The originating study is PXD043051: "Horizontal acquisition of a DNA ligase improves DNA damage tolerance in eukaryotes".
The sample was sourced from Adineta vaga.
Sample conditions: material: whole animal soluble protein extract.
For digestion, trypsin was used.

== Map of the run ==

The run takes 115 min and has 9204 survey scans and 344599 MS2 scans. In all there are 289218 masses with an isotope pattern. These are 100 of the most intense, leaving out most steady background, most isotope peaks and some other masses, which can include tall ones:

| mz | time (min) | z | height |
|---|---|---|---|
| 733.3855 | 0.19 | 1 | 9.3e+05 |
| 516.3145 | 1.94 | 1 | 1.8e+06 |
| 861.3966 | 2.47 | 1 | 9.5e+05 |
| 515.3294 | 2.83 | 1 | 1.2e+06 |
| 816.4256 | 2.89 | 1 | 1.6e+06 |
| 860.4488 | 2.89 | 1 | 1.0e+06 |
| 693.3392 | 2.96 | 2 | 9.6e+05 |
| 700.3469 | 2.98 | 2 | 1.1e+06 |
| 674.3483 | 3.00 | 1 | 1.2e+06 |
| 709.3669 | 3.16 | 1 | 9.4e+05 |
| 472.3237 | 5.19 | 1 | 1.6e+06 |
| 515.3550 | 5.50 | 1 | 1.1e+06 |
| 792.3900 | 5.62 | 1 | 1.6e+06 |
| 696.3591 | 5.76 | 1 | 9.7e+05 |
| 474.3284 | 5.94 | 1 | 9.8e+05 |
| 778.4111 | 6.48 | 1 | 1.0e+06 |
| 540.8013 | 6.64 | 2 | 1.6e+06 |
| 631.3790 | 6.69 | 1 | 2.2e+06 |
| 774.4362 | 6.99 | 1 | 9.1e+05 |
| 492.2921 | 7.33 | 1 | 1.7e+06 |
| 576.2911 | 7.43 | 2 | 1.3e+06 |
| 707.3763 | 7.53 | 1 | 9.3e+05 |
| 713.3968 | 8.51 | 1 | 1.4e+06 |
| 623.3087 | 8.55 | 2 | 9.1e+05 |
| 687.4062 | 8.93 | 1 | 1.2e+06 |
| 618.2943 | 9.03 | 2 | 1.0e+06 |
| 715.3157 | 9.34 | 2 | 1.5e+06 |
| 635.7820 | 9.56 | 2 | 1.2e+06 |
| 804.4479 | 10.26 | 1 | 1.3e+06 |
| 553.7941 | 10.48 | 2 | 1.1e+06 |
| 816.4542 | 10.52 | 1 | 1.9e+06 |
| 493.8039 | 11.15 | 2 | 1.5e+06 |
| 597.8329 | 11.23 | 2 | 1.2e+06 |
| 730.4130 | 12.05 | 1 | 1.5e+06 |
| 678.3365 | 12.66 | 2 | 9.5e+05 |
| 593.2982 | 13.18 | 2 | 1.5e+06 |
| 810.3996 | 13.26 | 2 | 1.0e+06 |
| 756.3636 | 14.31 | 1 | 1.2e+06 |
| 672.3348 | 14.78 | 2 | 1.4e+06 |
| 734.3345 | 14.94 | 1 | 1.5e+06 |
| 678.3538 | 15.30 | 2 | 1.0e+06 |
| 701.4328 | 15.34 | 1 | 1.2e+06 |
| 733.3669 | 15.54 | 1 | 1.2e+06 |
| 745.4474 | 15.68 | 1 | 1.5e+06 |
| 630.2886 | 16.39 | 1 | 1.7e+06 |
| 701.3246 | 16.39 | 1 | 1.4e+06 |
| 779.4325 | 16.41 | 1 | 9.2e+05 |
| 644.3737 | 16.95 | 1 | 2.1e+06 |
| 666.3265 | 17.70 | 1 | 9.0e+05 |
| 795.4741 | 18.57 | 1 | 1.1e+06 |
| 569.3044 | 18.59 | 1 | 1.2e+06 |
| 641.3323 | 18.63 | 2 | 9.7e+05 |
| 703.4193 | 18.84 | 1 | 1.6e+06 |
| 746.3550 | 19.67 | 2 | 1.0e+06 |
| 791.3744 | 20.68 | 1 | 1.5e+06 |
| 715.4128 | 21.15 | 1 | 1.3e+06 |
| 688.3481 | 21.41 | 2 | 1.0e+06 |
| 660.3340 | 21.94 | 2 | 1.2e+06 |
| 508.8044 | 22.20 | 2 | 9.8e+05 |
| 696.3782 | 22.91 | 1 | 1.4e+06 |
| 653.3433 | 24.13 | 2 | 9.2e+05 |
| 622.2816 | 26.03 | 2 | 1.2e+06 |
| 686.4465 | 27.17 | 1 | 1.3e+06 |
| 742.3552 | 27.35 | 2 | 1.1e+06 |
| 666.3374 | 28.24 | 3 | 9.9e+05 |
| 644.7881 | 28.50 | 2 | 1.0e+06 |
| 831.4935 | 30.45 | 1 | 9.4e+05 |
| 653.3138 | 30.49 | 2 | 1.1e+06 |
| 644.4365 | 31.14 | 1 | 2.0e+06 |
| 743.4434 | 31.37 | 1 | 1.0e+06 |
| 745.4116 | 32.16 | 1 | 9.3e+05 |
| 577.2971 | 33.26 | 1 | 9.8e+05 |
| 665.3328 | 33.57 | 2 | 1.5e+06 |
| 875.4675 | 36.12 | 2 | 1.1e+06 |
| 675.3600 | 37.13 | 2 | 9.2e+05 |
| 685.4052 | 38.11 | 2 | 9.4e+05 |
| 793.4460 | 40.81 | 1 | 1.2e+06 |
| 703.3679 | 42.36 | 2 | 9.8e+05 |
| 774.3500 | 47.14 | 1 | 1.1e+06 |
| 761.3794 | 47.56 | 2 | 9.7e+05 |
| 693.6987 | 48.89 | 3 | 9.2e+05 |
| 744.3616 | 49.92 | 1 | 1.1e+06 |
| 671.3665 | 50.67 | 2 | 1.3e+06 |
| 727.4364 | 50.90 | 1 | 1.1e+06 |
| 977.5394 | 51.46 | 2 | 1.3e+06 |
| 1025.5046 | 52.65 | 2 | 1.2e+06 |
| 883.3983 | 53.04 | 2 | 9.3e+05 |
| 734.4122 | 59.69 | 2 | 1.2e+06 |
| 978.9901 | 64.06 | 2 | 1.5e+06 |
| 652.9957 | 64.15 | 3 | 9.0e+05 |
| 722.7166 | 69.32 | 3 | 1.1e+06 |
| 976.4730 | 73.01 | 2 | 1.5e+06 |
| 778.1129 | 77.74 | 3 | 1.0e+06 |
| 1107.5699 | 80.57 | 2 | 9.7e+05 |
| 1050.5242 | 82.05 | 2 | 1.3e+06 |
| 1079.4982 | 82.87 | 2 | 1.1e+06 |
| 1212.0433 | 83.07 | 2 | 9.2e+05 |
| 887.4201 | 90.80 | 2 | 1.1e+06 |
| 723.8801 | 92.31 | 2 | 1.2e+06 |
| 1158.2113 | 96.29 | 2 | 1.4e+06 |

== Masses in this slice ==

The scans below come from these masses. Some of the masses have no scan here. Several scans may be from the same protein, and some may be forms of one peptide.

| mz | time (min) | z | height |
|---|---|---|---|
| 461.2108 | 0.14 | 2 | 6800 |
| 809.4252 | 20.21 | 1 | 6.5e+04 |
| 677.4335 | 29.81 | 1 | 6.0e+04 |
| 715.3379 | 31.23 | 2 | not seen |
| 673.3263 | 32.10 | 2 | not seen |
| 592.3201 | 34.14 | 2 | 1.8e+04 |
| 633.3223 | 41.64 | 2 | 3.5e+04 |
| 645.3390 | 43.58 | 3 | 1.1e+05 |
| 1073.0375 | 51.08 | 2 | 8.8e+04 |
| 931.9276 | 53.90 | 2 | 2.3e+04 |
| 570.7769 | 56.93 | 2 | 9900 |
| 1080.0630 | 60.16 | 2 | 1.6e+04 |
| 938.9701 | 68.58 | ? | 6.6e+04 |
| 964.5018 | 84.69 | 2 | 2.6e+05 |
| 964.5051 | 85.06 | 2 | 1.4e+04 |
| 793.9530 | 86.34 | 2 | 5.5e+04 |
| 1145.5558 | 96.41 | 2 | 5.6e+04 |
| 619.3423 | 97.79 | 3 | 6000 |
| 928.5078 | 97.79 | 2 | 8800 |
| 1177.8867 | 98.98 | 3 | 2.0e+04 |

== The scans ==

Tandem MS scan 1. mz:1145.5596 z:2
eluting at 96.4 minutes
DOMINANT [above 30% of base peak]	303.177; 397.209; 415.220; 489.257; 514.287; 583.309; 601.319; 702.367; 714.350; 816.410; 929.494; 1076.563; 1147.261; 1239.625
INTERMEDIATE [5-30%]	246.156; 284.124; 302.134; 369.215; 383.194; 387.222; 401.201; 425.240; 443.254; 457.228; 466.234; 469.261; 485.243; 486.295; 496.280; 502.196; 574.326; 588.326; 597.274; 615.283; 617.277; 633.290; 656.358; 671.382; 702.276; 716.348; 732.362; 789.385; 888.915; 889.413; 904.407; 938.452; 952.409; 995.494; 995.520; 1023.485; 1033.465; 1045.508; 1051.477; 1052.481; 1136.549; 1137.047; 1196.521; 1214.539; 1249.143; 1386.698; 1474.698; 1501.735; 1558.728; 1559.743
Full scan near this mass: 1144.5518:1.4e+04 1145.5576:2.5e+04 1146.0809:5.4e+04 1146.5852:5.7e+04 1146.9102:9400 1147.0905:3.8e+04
Best match: AETLVSMGDFYFLNNVWGAR - almost certain
Ion assignments: 246.16: y2+; 284.12: b3-H2O+; 302.13: b3+; 303.18: y3+; 387.22: a4+; 397.21: b4-H2O+; 415.22: b4+; 486.30: a5+; 489.26: y4+; 496.28: b5-H2O+; 514.29: b5+; 583.31: b6-H2O+; 588.33: y5+; 601.32: b6+; 702.37: y6+; 714.35: b7-H2O+; 732.36: b7+; 789.39: b8+; 816.41: y7+; 888.92: y15++; 889.41: y15++ 13C; 904.41: b9+; 929.49: y8+; 938.45: y16++; 1023.49: a10+; 1033.47: b10-H2O+; 1045.51: y18++; 1051.48: b10+; 1052.48: b10+ 13C; 1076.56: y9+; 1136.55: precursor-H2O++; 1137.05: precursor-NH3++; 1196.52: b11-H2O+; 1214.54: b11+; 1239.63: y10+; 1386.70: y11+; 1474.70: b13+; 1501.74: y12+

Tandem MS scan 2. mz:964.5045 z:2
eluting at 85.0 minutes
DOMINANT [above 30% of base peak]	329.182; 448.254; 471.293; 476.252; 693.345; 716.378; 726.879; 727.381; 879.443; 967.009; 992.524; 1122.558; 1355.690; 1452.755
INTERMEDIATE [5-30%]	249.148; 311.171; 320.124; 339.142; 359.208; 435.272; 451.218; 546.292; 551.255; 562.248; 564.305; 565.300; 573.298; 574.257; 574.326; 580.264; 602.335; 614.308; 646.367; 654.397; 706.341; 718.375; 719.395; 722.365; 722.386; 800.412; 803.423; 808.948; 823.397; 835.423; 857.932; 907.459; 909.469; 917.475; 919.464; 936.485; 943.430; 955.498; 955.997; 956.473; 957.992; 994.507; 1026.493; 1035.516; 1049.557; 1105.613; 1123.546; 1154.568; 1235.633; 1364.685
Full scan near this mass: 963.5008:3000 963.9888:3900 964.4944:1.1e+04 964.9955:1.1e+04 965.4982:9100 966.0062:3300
Best match: SSYLIEISQNATADFLR - highly likely
Ion assignments: 311.17: internal ISQ-H2O; 320.12: b3-H2O+; 329.18: internal ISQ; 435.27: y3+; 451.22: b4+; 546.29: b5-H2O+; 564.31: b5+; 693.35: b6+; 722.39: y6+; 907.46: y8+; 955.50: precursor-H2O++; 956.00: precursor-NH3++; 1035.52: y9+; 1122.56: y10+; 1235.63: y11+; 1364.69: y12+

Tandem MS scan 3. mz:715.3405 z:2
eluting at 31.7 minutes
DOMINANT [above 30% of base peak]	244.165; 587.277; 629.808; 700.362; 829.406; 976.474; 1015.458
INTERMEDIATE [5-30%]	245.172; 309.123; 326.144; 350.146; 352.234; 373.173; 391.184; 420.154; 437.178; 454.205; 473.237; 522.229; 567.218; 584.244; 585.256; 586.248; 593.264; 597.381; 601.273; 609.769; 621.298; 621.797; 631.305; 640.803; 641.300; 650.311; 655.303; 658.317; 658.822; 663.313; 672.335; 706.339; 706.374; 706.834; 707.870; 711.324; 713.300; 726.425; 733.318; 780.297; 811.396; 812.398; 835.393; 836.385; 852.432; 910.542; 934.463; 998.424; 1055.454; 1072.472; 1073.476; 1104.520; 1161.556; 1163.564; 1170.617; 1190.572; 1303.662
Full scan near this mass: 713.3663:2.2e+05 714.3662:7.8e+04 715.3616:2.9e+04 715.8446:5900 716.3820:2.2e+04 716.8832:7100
Best match: NGPGQFEINNDPK - almost certain
Ion assignments: 244.17: y2+; 309.12: b4-NH3+; 326.14: b4+; 437.18: b5-NH3+; 454.21: b5+; 473.24: y4+; 584.24: b6-NH3+; 587.28: y5+; 601.27: b6+; 621.30: y11-NH3++; 629.81: y11++; 658.32: y12++; 658.82: y12++ 13C; 672.34: internal PGQFEI; 700.36: y6+; 706.34: precursor-H2O++; 706.83: precursor-NH3++; 811.40: y7-H2O+; 829.41: y7+; 976.47: y8+; 1104.52: y9+; 1161.56: y10+

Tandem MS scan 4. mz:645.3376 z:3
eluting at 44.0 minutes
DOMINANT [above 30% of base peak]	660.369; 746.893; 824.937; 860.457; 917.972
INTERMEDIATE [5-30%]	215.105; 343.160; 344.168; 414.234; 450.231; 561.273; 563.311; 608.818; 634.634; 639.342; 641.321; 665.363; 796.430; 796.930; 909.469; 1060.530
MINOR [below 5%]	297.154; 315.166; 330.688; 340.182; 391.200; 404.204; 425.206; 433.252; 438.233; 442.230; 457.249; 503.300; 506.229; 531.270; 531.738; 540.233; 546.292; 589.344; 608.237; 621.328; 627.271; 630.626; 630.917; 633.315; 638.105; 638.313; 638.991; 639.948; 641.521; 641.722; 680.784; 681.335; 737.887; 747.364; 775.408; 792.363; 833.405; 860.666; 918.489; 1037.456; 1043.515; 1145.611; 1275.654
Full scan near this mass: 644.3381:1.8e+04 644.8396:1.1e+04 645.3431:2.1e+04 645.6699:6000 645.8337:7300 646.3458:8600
Best match: VDAGVYIRPSSEPLSSTR - almost certain
Ion assignments: 215.11: b2+; 315.17: a4+; 330.69: y6++; 343.16: b4+; 391.20: internal AGVY; 414.23: a5+; 442.23: b5+; 450.23: y4+; 546.29: y5-NH3+; 563.31: y5+; 608.82: y11++; 639.34: precursor-H2O+++; 660.37: y6+; 665.36: y12++; 737.89: y13-H2O++; 746.89: y13++; 796.43: y14++; 796.93: y14++ 13C; 824.94: y15++; 860.46: y16++; 909.47: y17-NH3++; 917.97: y17++; 1043.52: y10-NH3+; 1060.53: y10+; 1145.61: b11+

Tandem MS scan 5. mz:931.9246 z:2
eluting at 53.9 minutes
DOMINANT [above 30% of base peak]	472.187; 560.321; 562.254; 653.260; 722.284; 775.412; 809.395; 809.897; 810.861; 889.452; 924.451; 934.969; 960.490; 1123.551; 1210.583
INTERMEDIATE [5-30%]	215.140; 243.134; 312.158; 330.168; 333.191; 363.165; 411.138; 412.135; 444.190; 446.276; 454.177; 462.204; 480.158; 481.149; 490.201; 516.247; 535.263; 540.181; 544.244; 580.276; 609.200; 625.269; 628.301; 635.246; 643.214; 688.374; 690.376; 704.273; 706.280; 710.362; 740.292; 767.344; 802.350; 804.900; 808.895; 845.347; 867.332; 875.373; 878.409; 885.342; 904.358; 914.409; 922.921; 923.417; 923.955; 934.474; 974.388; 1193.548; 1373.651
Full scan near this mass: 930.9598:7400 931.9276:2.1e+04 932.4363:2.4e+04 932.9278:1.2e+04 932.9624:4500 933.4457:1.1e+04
Best match: EISC[Carbamidomethyl]YSYANSQNLWK - almost certain
Ion assignments: 215.14: a2+; 243.13: b2+; 312.16: b3-H2O+; 330.17: b3+; 333.19: y2+; 446.28: y3+; 462.20: a4+; 472.19: b4-H2O+; 490.20: b4+; 560.32: y4+; 625.27: a5+; 635.25: b5-H2O+; 653.26: b5+; 688.37: y5+; 722.28: b6-H2O+; 740.29: b6+; 767.34: y12++; 775.41: y6+; 802.35: y13-NH3++; 810.86: y13++; 885.34: b7-H2O+; 889.45: y7+; 922.92: precursor-H2O++; 923.42: precursor-NH3++; 960.49: y8+; 974.39: b8+; 1123.55: y9+; 1193.55: y10-NH3+; 1210.58: y10+; 1373.65: y11+

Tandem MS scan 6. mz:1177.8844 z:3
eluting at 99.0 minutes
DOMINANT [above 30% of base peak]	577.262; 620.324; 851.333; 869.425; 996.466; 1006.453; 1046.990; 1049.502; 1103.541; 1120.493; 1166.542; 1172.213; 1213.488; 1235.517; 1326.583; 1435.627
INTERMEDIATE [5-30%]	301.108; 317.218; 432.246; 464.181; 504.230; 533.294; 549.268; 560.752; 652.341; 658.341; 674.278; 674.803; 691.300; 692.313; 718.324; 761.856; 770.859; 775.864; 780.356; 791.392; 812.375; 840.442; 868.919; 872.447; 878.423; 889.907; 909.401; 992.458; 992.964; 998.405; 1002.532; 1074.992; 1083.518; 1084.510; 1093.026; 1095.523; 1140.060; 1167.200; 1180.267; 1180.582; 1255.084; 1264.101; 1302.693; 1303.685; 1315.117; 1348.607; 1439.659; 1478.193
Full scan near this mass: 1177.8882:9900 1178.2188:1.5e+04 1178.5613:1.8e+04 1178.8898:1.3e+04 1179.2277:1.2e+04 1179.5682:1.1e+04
Best match: ANDYINC[Carbamidomethyl]FNTLLTTLNDLSLDNPEC[Carbamidomethyl]STDIGK - almost certain
Ion assignments: 317.22: y3+; 432.25: y4+; 464.18: b4+; 533.29: y5+; 549.27: a5+; 560.75: y10++; 577.26: b5+; 620.32: y6+; 674.28: b6-NH3+; 674.80: y12++; 691.30: b6+; 718.32: y13++; 780.36: y7+; 851.33: b7+; 909.40: y8+; 996.47: y18++; 998.41: b8+; 1006.45: y9+; 1046.99: y19++; 1103.54: y20++; 1120.49: y10+; 1172.21: precursor-NH3+++; 1213.49: b10+; 1235.52: y11+; 1326.58: b11+; 1348.61: y12+; 1435.63: y13+; 1439.66: b12+; 1478.19: y26++

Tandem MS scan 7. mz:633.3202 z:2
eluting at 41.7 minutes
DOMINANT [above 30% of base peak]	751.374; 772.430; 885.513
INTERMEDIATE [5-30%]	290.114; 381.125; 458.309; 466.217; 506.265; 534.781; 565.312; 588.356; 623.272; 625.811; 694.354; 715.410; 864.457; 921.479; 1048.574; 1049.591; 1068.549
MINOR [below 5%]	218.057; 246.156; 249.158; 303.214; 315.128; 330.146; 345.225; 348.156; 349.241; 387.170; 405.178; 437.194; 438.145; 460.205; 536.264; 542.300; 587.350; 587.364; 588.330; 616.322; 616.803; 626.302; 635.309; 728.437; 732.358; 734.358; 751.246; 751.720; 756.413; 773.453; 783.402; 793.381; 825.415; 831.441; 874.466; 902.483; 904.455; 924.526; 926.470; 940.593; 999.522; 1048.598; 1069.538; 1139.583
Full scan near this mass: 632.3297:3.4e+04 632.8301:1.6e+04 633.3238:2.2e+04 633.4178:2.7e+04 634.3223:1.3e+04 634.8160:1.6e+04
Best match: GC[Carbamidomethyl]YIGQELVAR - almost certain
Ion assignments: 218.06: b2+; 246.16: y2+; 315.13: internal GQE; 345.23: y3+; 381.13: b3+; 458.31: y4+; 587.35: y5+; 715.41: y6+; 772.43: y7+; 885.51: y8+; 1048.57: y9+

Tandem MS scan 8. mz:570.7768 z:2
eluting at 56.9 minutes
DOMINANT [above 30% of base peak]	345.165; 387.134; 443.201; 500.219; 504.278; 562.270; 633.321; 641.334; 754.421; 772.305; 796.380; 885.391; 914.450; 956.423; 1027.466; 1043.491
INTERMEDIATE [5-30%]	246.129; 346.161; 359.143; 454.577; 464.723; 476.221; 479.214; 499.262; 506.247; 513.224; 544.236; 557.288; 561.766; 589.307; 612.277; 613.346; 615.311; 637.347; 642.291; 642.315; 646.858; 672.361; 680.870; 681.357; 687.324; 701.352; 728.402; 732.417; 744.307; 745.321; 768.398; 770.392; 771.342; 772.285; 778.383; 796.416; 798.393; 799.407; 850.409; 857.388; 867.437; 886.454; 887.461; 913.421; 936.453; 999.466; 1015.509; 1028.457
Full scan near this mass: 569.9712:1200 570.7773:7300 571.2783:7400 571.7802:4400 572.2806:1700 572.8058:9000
Best match: IAC[Carbamidomethyl]EYLSER - about even or LC[Carbamidomethyl]PEHVETR - less likely
Ion assignments, assuming the first: 345.17: b3+; 504.28: y4+; 561.77: precursor-H2O++; 562.27: precursor-NH3++; 778.38: y6-H2O+; 796.38: y6+; 956.42: y7+; 1027.47: y8+

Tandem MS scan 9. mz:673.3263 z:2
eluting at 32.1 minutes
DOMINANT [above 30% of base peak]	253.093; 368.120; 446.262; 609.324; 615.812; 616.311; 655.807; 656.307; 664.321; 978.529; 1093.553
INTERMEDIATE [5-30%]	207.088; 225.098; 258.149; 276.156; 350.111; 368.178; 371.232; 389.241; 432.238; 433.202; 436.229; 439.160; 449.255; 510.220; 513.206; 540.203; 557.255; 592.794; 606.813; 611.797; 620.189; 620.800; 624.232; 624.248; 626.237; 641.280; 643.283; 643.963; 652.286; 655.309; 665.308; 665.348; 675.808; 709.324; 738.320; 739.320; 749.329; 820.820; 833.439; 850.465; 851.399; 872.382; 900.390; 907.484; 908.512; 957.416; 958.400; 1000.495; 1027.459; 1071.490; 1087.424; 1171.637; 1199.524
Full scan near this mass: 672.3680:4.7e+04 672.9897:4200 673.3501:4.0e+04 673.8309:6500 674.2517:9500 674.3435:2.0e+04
Best match: DHDAGQLYGLEK - more likely than not
Ion assignments: 225.10: a2+; 253.09: b2+; 258.15: y2-H2O+; 276.16: y2+; 350.11: b3-H2O+; 368.12: b3+; 371.23: y3-H2O+; 389.24: y3+; 439.16: b4+; 446.26: y4+; 606.81: y11-H2O++; 609.32: y5+; 615.81: y11++; 616.31: y11++ 13C; 624.23: b6+; 664.32: precursor-H2O++; 833.44: y7-NH3+; 850.47: y7+; 900.39: b8+; 907.48: y8+; 957.42: b9+; 978.53: y9+; 1093.55: y10+; 1199.52: b11+

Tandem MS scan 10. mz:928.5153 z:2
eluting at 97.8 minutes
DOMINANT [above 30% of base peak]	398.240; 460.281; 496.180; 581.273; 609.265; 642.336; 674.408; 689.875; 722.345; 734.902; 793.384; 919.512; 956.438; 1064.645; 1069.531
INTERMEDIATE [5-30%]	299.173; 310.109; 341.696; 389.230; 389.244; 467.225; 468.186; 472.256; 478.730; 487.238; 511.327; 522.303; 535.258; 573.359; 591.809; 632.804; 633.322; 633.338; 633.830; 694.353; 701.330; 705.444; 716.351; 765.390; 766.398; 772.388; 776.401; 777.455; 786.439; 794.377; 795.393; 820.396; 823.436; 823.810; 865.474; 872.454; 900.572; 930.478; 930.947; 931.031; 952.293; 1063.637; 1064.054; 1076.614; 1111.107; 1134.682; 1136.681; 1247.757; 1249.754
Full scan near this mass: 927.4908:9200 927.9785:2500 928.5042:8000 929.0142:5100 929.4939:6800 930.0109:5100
Best match: HGDGELLAYIITIALEK - almost certain
Ion assignments: 310.11: b3+; 389.24: y3+; 460.28: y4+; 468.19: a5+; 478.73: b9++; 496.18: b5+; 573.36: y5+; 591.81: b11++; 609.27: b6+; 633.34: b12-H2O++; 642.34: b12++; 674.41: y6+; 689.88: b13-H2O++; 694.35: a7+; 722.35: b7+; 765.39: a8+; 793.38: b8+; 900.57: y8+; 919.51: precursor-H2O++; 956.44: b9+; 1063.64: y9+; 1069.53: b10+; 1134.68: y10+; 1247.76: y11+

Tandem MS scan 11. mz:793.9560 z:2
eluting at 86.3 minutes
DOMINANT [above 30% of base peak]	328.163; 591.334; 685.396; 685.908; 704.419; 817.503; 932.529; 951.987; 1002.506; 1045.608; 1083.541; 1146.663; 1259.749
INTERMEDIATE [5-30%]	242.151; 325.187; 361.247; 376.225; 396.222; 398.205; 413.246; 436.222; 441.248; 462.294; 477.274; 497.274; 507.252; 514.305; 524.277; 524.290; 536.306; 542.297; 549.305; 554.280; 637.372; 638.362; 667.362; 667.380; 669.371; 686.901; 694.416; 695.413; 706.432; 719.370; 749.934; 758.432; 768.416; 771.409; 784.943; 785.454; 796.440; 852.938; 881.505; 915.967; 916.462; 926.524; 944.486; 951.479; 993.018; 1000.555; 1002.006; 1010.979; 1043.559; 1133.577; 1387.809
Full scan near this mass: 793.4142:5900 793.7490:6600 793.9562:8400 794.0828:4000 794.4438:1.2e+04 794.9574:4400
Best match: AQQLTIDLLETLTK - almost certain
Ion assignments: 242.15: internal QL; 328.16: b3+; 361.25: y3+; 441.25: b4+; 462.29: y4+; 514.31: y9-H2O++; 524.28: b5-H2O+; 542.30: b5+; 591.33: y5+; 637.37: b6-H2O+; 638.36: b6-NH3+; 685.40: y12-H2O++; 694.42: y12++; 704.42: y6+; 749.93: y13-NH3++; 758.43: y13++; 784.94: precursor-H2O++; 785.45: precursor-NH3++; 817.50: y7+; 932.53: y8+; 1045.61: y9+; 1146.66: y10+; 1259.75: y11+; 1387.81: y12+
Probable second peptide in the scan: IVYTAGAFDLFHVGHVDFLEK (3+, m/z 793.41): 376.23: b3+; 477.27: b4+; 536.31: y4+; 944.49: y8+; 1043.56: y9+

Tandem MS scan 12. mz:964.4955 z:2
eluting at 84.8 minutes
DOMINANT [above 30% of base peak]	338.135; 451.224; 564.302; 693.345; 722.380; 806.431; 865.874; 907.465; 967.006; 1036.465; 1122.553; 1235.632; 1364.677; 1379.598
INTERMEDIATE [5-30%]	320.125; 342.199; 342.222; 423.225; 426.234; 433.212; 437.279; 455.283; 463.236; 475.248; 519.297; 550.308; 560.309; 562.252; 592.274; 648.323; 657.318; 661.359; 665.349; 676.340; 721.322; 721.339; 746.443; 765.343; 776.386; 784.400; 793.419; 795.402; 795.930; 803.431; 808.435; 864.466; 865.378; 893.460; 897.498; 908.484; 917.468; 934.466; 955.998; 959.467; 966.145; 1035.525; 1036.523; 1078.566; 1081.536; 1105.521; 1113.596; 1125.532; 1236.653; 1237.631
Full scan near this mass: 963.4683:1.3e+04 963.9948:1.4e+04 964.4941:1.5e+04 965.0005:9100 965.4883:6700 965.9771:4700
The same precursor as scan 2 and at about the same time. The peaks in common include scan 2's b5+, b6+, y6+, y8+, y9+, y10+, y11+ and y12+.
Best match: SSYLIEISQNATADFLR - almost certain
Ion assignments: 320.13: b3-H2O+; 338.14: b3+; 423.23: a4+; 433.21: b4-H2O+; 451.22: b4+; 564.30: b5+; 665.35: a6+; 693.35: b6+; 722.38: y6+; 776.39: y7-NH3+; 793.42: y7+; 795.93: y14++; 806.43: b7+; 893.46: b8+; 907.47: y8+; 1035.53: y9+; 1036.52: y9+ 13C; 1105.52: y10-NH3+; 1122.55: y10+; 1235.63: y11+; 1364.68: y12+

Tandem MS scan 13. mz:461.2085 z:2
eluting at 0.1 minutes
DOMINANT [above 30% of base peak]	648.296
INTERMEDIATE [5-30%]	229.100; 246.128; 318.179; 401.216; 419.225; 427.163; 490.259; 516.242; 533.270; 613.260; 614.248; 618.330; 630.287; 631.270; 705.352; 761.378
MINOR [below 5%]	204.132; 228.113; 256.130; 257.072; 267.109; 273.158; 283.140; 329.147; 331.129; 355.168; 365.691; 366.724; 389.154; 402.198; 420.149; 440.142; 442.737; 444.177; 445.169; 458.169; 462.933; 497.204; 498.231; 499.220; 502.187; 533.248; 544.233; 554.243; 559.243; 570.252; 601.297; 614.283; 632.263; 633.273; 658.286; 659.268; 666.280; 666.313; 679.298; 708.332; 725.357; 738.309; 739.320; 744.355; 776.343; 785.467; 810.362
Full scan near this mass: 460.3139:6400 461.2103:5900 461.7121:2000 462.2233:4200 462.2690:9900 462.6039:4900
Best match: C[Carbamidomethyl]IDNTNGK - almost certain
Ion assignments: 204.13: y2+; 246.13: a2+; 318.18: y3+; 389.15: b3+; 401.22: y4-H2O+; 402.20: y4-NH3+; 419.23: y4+; 445.17: internal DNTN; 516.24: y5-NH3+; 533.27: y5+; 630.29: y6-H2O+; 631.27: y6-NH3+; 648.30: y6+; 744.36: y7-NH3+; 761.38: y7+

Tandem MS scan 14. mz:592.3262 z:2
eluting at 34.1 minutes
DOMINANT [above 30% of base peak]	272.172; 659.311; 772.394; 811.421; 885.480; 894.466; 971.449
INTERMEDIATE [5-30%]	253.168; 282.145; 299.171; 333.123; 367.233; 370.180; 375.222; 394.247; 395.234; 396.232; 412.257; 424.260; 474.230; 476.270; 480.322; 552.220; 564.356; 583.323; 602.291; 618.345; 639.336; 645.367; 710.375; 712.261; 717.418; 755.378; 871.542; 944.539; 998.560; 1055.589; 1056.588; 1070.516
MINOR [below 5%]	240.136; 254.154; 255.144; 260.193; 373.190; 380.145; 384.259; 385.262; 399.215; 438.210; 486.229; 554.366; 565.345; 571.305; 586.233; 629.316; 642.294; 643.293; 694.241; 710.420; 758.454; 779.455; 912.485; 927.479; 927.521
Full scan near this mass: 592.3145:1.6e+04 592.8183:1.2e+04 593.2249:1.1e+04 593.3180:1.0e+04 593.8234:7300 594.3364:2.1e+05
Best match: QGLIIGQSDPR - almost certain
Ion assignments: 255.14: y2-NH3+; 272.17: y2+; 282.15: b3-NH3+; 299.17: b3+; 384.26: a4+; 394.25: b4-H2O+; 412.26: b4+; 474.23: y4+; 564.36: b6-H2O+; 583.32: precursor-H2O++; 602.29: y5+; 659.31: y6+; 710.42: b7+; 772.39: y7+; 885.48: y8+; 894.47: b9-H2O+; 912.49: b9+; 998.56: y9+; 1055.59: y10+

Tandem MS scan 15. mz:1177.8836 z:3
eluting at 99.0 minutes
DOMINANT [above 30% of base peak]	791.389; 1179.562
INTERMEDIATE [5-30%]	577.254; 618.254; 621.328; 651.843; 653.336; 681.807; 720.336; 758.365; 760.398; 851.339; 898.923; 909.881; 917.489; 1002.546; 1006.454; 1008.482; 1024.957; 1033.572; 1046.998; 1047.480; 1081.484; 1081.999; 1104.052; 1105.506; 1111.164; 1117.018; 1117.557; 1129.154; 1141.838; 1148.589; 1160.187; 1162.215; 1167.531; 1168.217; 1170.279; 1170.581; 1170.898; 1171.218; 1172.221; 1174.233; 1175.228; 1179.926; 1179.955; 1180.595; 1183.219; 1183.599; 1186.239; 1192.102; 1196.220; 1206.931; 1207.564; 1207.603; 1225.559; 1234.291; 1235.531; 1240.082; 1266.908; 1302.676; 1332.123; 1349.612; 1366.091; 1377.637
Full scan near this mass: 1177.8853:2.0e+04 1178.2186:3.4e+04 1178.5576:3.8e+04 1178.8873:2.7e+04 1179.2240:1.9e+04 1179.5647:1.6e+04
The same precursor as scan 6 and at about the same time. The peaks in common include scan 6's b5+, b7+, y9+, y11+ and y19++.
Best match: ANDYINC[Carbamidomethyl]FNTLLTTLNDLSLDNPEC[Carbamidomethyl]STDIGK - about even
Ion assignments: 577.25: b5+; 618.25: y11++; 851.34: b7+; 1006.45: y9+; 1047.00: y19++; 1172.22: precursor-NH3+++; 1235.53: y11+; 1332.12: y24-H2O++

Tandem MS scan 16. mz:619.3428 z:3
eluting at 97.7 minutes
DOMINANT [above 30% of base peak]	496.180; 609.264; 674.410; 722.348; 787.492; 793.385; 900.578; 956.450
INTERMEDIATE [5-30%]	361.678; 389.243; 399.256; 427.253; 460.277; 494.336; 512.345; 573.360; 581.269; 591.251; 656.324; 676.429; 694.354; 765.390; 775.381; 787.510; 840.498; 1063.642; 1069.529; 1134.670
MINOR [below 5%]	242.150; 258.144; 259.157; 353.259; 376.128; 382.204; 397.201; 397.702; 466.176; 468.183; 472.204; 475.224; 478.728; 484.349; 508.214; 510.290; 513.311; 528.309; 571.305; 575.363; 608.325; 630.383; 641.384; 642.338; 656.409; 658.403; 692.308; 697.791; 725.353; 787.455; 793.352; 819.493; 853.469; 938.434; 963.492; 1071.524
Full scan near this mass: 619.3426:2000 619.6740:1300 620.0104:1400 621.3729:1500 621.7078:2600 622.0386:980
Same neutral mass as scan 10, in a different charge state and at about the same time. Recurring here: that scan's b12++, y3+, y4+, y5+, y6+, y8+, y9+ and y10+.
Best match: HGDGELLAYIITIALEK - almost certain
Ion assignments: 258.14: y2-H2O+; 361.68: b7++; 389.24: y3+; 427.25: internal ELLA; 460.28: y4+; 468.18: a5+; 478.73: b9++; 496.18: b5+; 573.36: y5+; 581.27: a6+; 591.25: b6-H2O+; 609.26: b6+; 642.34: b12++; 674.41: y6+; 694.35: a7+; 722.35: b7+; 765.39: a8+; 775.38: b8-H2O+; 787.49: y7+; 793.39: b8+; 900.58: y8+; 938.43: b9-H2O+; 956.45: b9+; 1063.64: y9+; 1069.53: b10+; 1134.67: y10+

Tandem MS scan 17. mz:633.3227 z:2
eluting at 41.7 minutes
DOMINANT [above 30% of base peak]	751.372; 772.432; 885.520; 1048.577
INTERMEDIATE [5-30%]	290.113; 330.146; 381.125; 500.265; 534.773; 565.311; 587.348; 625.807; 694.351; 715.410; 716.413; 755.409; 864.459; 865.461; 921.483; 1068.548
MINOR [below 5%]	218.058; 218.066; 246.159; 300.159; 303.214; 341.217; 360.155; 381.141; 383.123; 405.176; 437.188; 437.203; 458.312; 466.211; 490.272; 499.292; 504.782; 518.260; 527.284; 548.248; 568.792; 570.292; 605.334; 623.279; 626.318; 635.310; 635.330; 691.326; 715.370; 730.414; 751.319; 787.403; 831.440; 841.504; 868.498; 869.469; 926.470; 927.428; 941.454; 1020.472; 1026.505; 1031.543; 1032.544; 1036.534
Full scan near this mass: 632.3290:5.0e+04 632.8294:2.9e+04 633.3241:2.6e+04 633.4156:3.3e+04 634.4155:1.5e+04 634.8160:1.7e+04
Same precursor as scan 7 and at about the same time. Shared peaks include that scan's b3+, y2+, y4+, y5+, y6+, y7+, y8+ and y9+.
Best match: GC[Carbamidomethyl]YIGQELVAR - almost certain
Ion assignments: 218.06: b2+; 246.16: y2+; 381.13: b3+; 437.19: internal C[Carbamidomethyl]YI; 458.31: y4+; 587.35: y5+; 715.41: y6+; 755.41: y7-NH3+; 772.43: y7+; 868.50: y8-NH3+; 885.52: y8+; 1020.47: b9+; 1031.54: y9-NH3+; 1048.58: y9+

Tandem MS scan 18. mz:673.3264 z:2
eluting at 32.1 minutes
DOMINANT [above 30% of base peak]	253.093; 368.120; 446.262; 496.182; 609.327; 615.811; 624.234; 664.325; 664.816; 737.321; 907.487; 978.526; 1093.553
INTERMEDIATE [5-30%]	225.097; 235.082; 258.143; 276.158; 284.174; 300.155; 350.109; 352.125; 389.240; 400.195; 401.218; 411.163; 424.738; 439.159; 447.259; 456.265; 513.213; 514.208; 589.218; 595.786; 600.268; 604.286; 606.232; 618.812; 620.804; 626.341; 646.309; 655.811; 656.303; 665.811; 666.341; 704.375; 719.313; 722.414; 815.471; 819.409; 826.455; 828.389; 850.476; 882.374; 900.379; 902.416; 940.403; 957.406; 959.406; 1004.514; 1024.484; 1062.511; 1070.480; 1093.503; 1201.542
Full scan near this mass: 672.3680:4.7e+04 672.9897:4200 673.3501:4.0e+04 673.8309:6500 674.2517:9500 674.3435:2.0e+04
Best match: DHDAGQLYGLEK - more likely than not
Ion assignments: 225.10: a2+; 235.08: b2-H2O+; 253.09: b2+; 258.14: y2-H2O+; 276.16: y2+; 300.16: internal GLE; 350.11: b3-H2O+; 368.12: b3+; 389.24: y3+; 411.16: a4+; 439.16: b4+; 446.26: y4+; 447.26: internal LYGL; 496.18: b5+; 600.27: b11++; 606.23: b6-H2O+; 609.33: y5+; 615.81: y11++; 624.23: b6+; 664.33: precursor-H2O++; 664.82: precursor-NH3++; 719.31: b7-H2O+; 722.41: y6+; 737.32: b7+; 850.48: y7+; 882.37: b8-H2O+; 900.38: b8+; 907.49: y8+; 957.41: b9+; 978.53: y9+; 1070.48: b10+; 1093.55: y10+

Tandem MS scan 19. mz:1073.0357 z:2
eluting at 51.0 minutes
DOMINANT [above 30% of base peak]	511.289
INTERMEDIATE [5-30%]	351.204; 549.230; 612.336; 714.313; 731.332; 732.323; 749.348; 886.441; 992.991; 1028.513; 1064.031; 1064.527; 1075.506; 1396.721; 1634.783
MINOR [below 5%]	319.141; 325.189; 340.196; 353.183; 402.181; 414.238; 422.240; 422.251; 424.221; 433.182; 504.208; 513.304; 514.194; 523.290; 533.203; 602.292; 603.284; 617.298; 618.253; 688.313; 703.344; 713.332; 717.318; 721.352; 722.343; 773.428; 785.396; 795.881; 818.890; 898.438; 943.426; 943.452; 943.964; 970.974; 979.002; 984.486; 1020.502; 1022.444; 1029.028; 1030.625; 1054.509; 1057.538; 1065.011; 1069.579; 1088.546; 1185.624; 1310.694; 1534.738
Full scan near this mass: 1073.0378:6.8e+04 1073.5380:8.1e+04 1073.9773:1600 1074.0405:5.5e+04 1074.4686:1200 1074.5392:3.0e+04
Best match: unknown

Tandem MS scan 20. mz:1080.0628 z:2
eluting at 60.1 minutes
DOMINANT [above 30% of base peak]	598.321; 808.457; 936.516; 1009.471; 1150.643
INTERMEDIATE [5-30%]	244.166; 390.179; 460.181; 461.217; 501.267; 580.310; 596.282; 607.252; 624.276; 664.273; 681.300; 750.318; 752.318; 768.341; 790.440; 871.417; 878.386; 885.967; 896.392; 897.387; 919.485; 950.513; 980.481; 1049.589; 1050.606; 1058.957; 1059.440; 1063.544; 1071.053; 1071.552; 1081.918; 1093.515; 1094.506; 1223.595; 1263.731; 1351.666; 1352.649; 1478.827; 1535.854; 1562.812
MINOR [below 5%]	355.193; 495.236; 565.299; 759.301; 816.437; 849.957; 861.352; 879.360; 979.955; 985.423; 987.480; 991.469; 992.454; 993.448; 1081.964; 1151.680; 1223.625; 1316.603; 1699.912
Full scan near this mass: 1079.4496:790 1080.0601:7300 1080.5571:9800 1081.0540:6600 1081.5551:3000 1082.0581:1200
Best match: none found

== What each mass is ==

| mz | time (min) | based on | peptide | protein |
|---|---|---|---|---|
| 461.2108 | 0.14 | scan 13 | C[Carbamidomethyl]IDNTNGK | MI domain-containing protein (A0A814I521) |
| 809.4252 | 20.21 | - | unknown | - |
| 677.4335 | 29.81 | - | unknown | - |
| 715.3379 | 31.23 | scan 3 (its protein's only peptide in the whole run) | NGPGQFEINNDPK | Uncharacterized protein (A0A819JPR4) (rests on one peptide) |
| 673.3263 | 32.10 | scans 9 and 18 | DHDAGQLYGLEK (uncertain) | - |
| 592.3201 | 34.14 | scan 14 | QGLIIGQSDPR | Aminomethyltransferase folate-binding domain-containing protein (A0A813UEQ8) |
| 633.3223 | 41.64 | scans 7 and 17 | GC[Carbamidomethyl]YIGQELVAR | Aminomethyltransferase folate-binding domain-containing protein (A0A813UEQ8) |
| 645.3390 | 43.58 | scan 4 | VDAGVYIRPSSEPLSSTR | MIR domain-containing protein (A0A818ULA3) |
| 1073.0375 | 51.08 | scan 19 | unknown | - |
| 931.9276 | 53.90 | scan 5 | EISC[Carbamidomethyl]YSYANSQNLWK | MIR domain-containing protein (A0A818ULA3) |
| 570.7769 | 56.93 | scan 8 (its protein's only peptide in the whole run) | IAC[Carbamidomethyl]EYLSER (only a guess) | F-box domain-containing protein (A0A814E0U4), if the peptide is right (rests on one peptide) |
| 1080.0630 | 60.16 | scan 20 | unknown | - |
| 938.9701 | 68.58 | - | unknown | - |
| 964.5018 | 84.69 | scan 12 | SSYLIEISQNATADFLR | Aminomethyltransferase folate-binding domain-containing protein (A0A813UEQ8) |
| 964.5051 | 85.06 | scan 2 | SSYLIEISQNATADFLR | Aminomethyltransferase folate-binding domain-containing protein (A0A813UEQ8) |
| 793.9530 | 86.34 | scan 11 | AQQLTIDLLETLTK | MI domain-containing protein (A0A814I521) |
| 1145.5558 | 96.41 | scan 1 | AETLVSMGDFYFLNNVWGAR | MI domain-containing protein (A0A814I521) |
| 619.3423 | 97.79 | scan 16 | HGDGELLAYIITIALEK | MI domain-containing protein (A0A814I521) |
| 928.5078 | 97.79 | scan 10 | HGDGELLAYIITIALEK | MI domain-containing protein (A0A814I521) |
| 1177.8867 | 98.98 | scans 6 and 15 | ANDYINC[Carbamidomethyl]FNTLLTTLNDLSLDNPEC[Carbamidomethyl]STDIGK | MI domain-containing protein (A0A814I521) |

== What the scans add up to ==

- Scans 1, 6, 10, 11, 13 and 16: 5 peptides of MI domain-containing protein (XAT740_LOCUS14092, A0A814I521, Adineta ricciae). These scans cover residues 187-203, 225-255, 265-272, 293-312 and 374-387 of its 461 residues. Scan 15 may belong here too.
- Scans 2, 7, 12, 14 and 17: 3 peptides of Aminomethyltransferase folate-binding domain-containing protein (VCS650_LOCUS5152, A0A813UEQ8, Adineta steineri). These scans cover residues 81-97, 146-156 and 227-237 of its 339 residues.
- Scans 4 and 5: 2 peptides of MIR domain-containing protein (JYZ213_LOCUS15801, A0A818ULA3, Adineta steineri). These scans cover residues 177-209 of its 229 residues.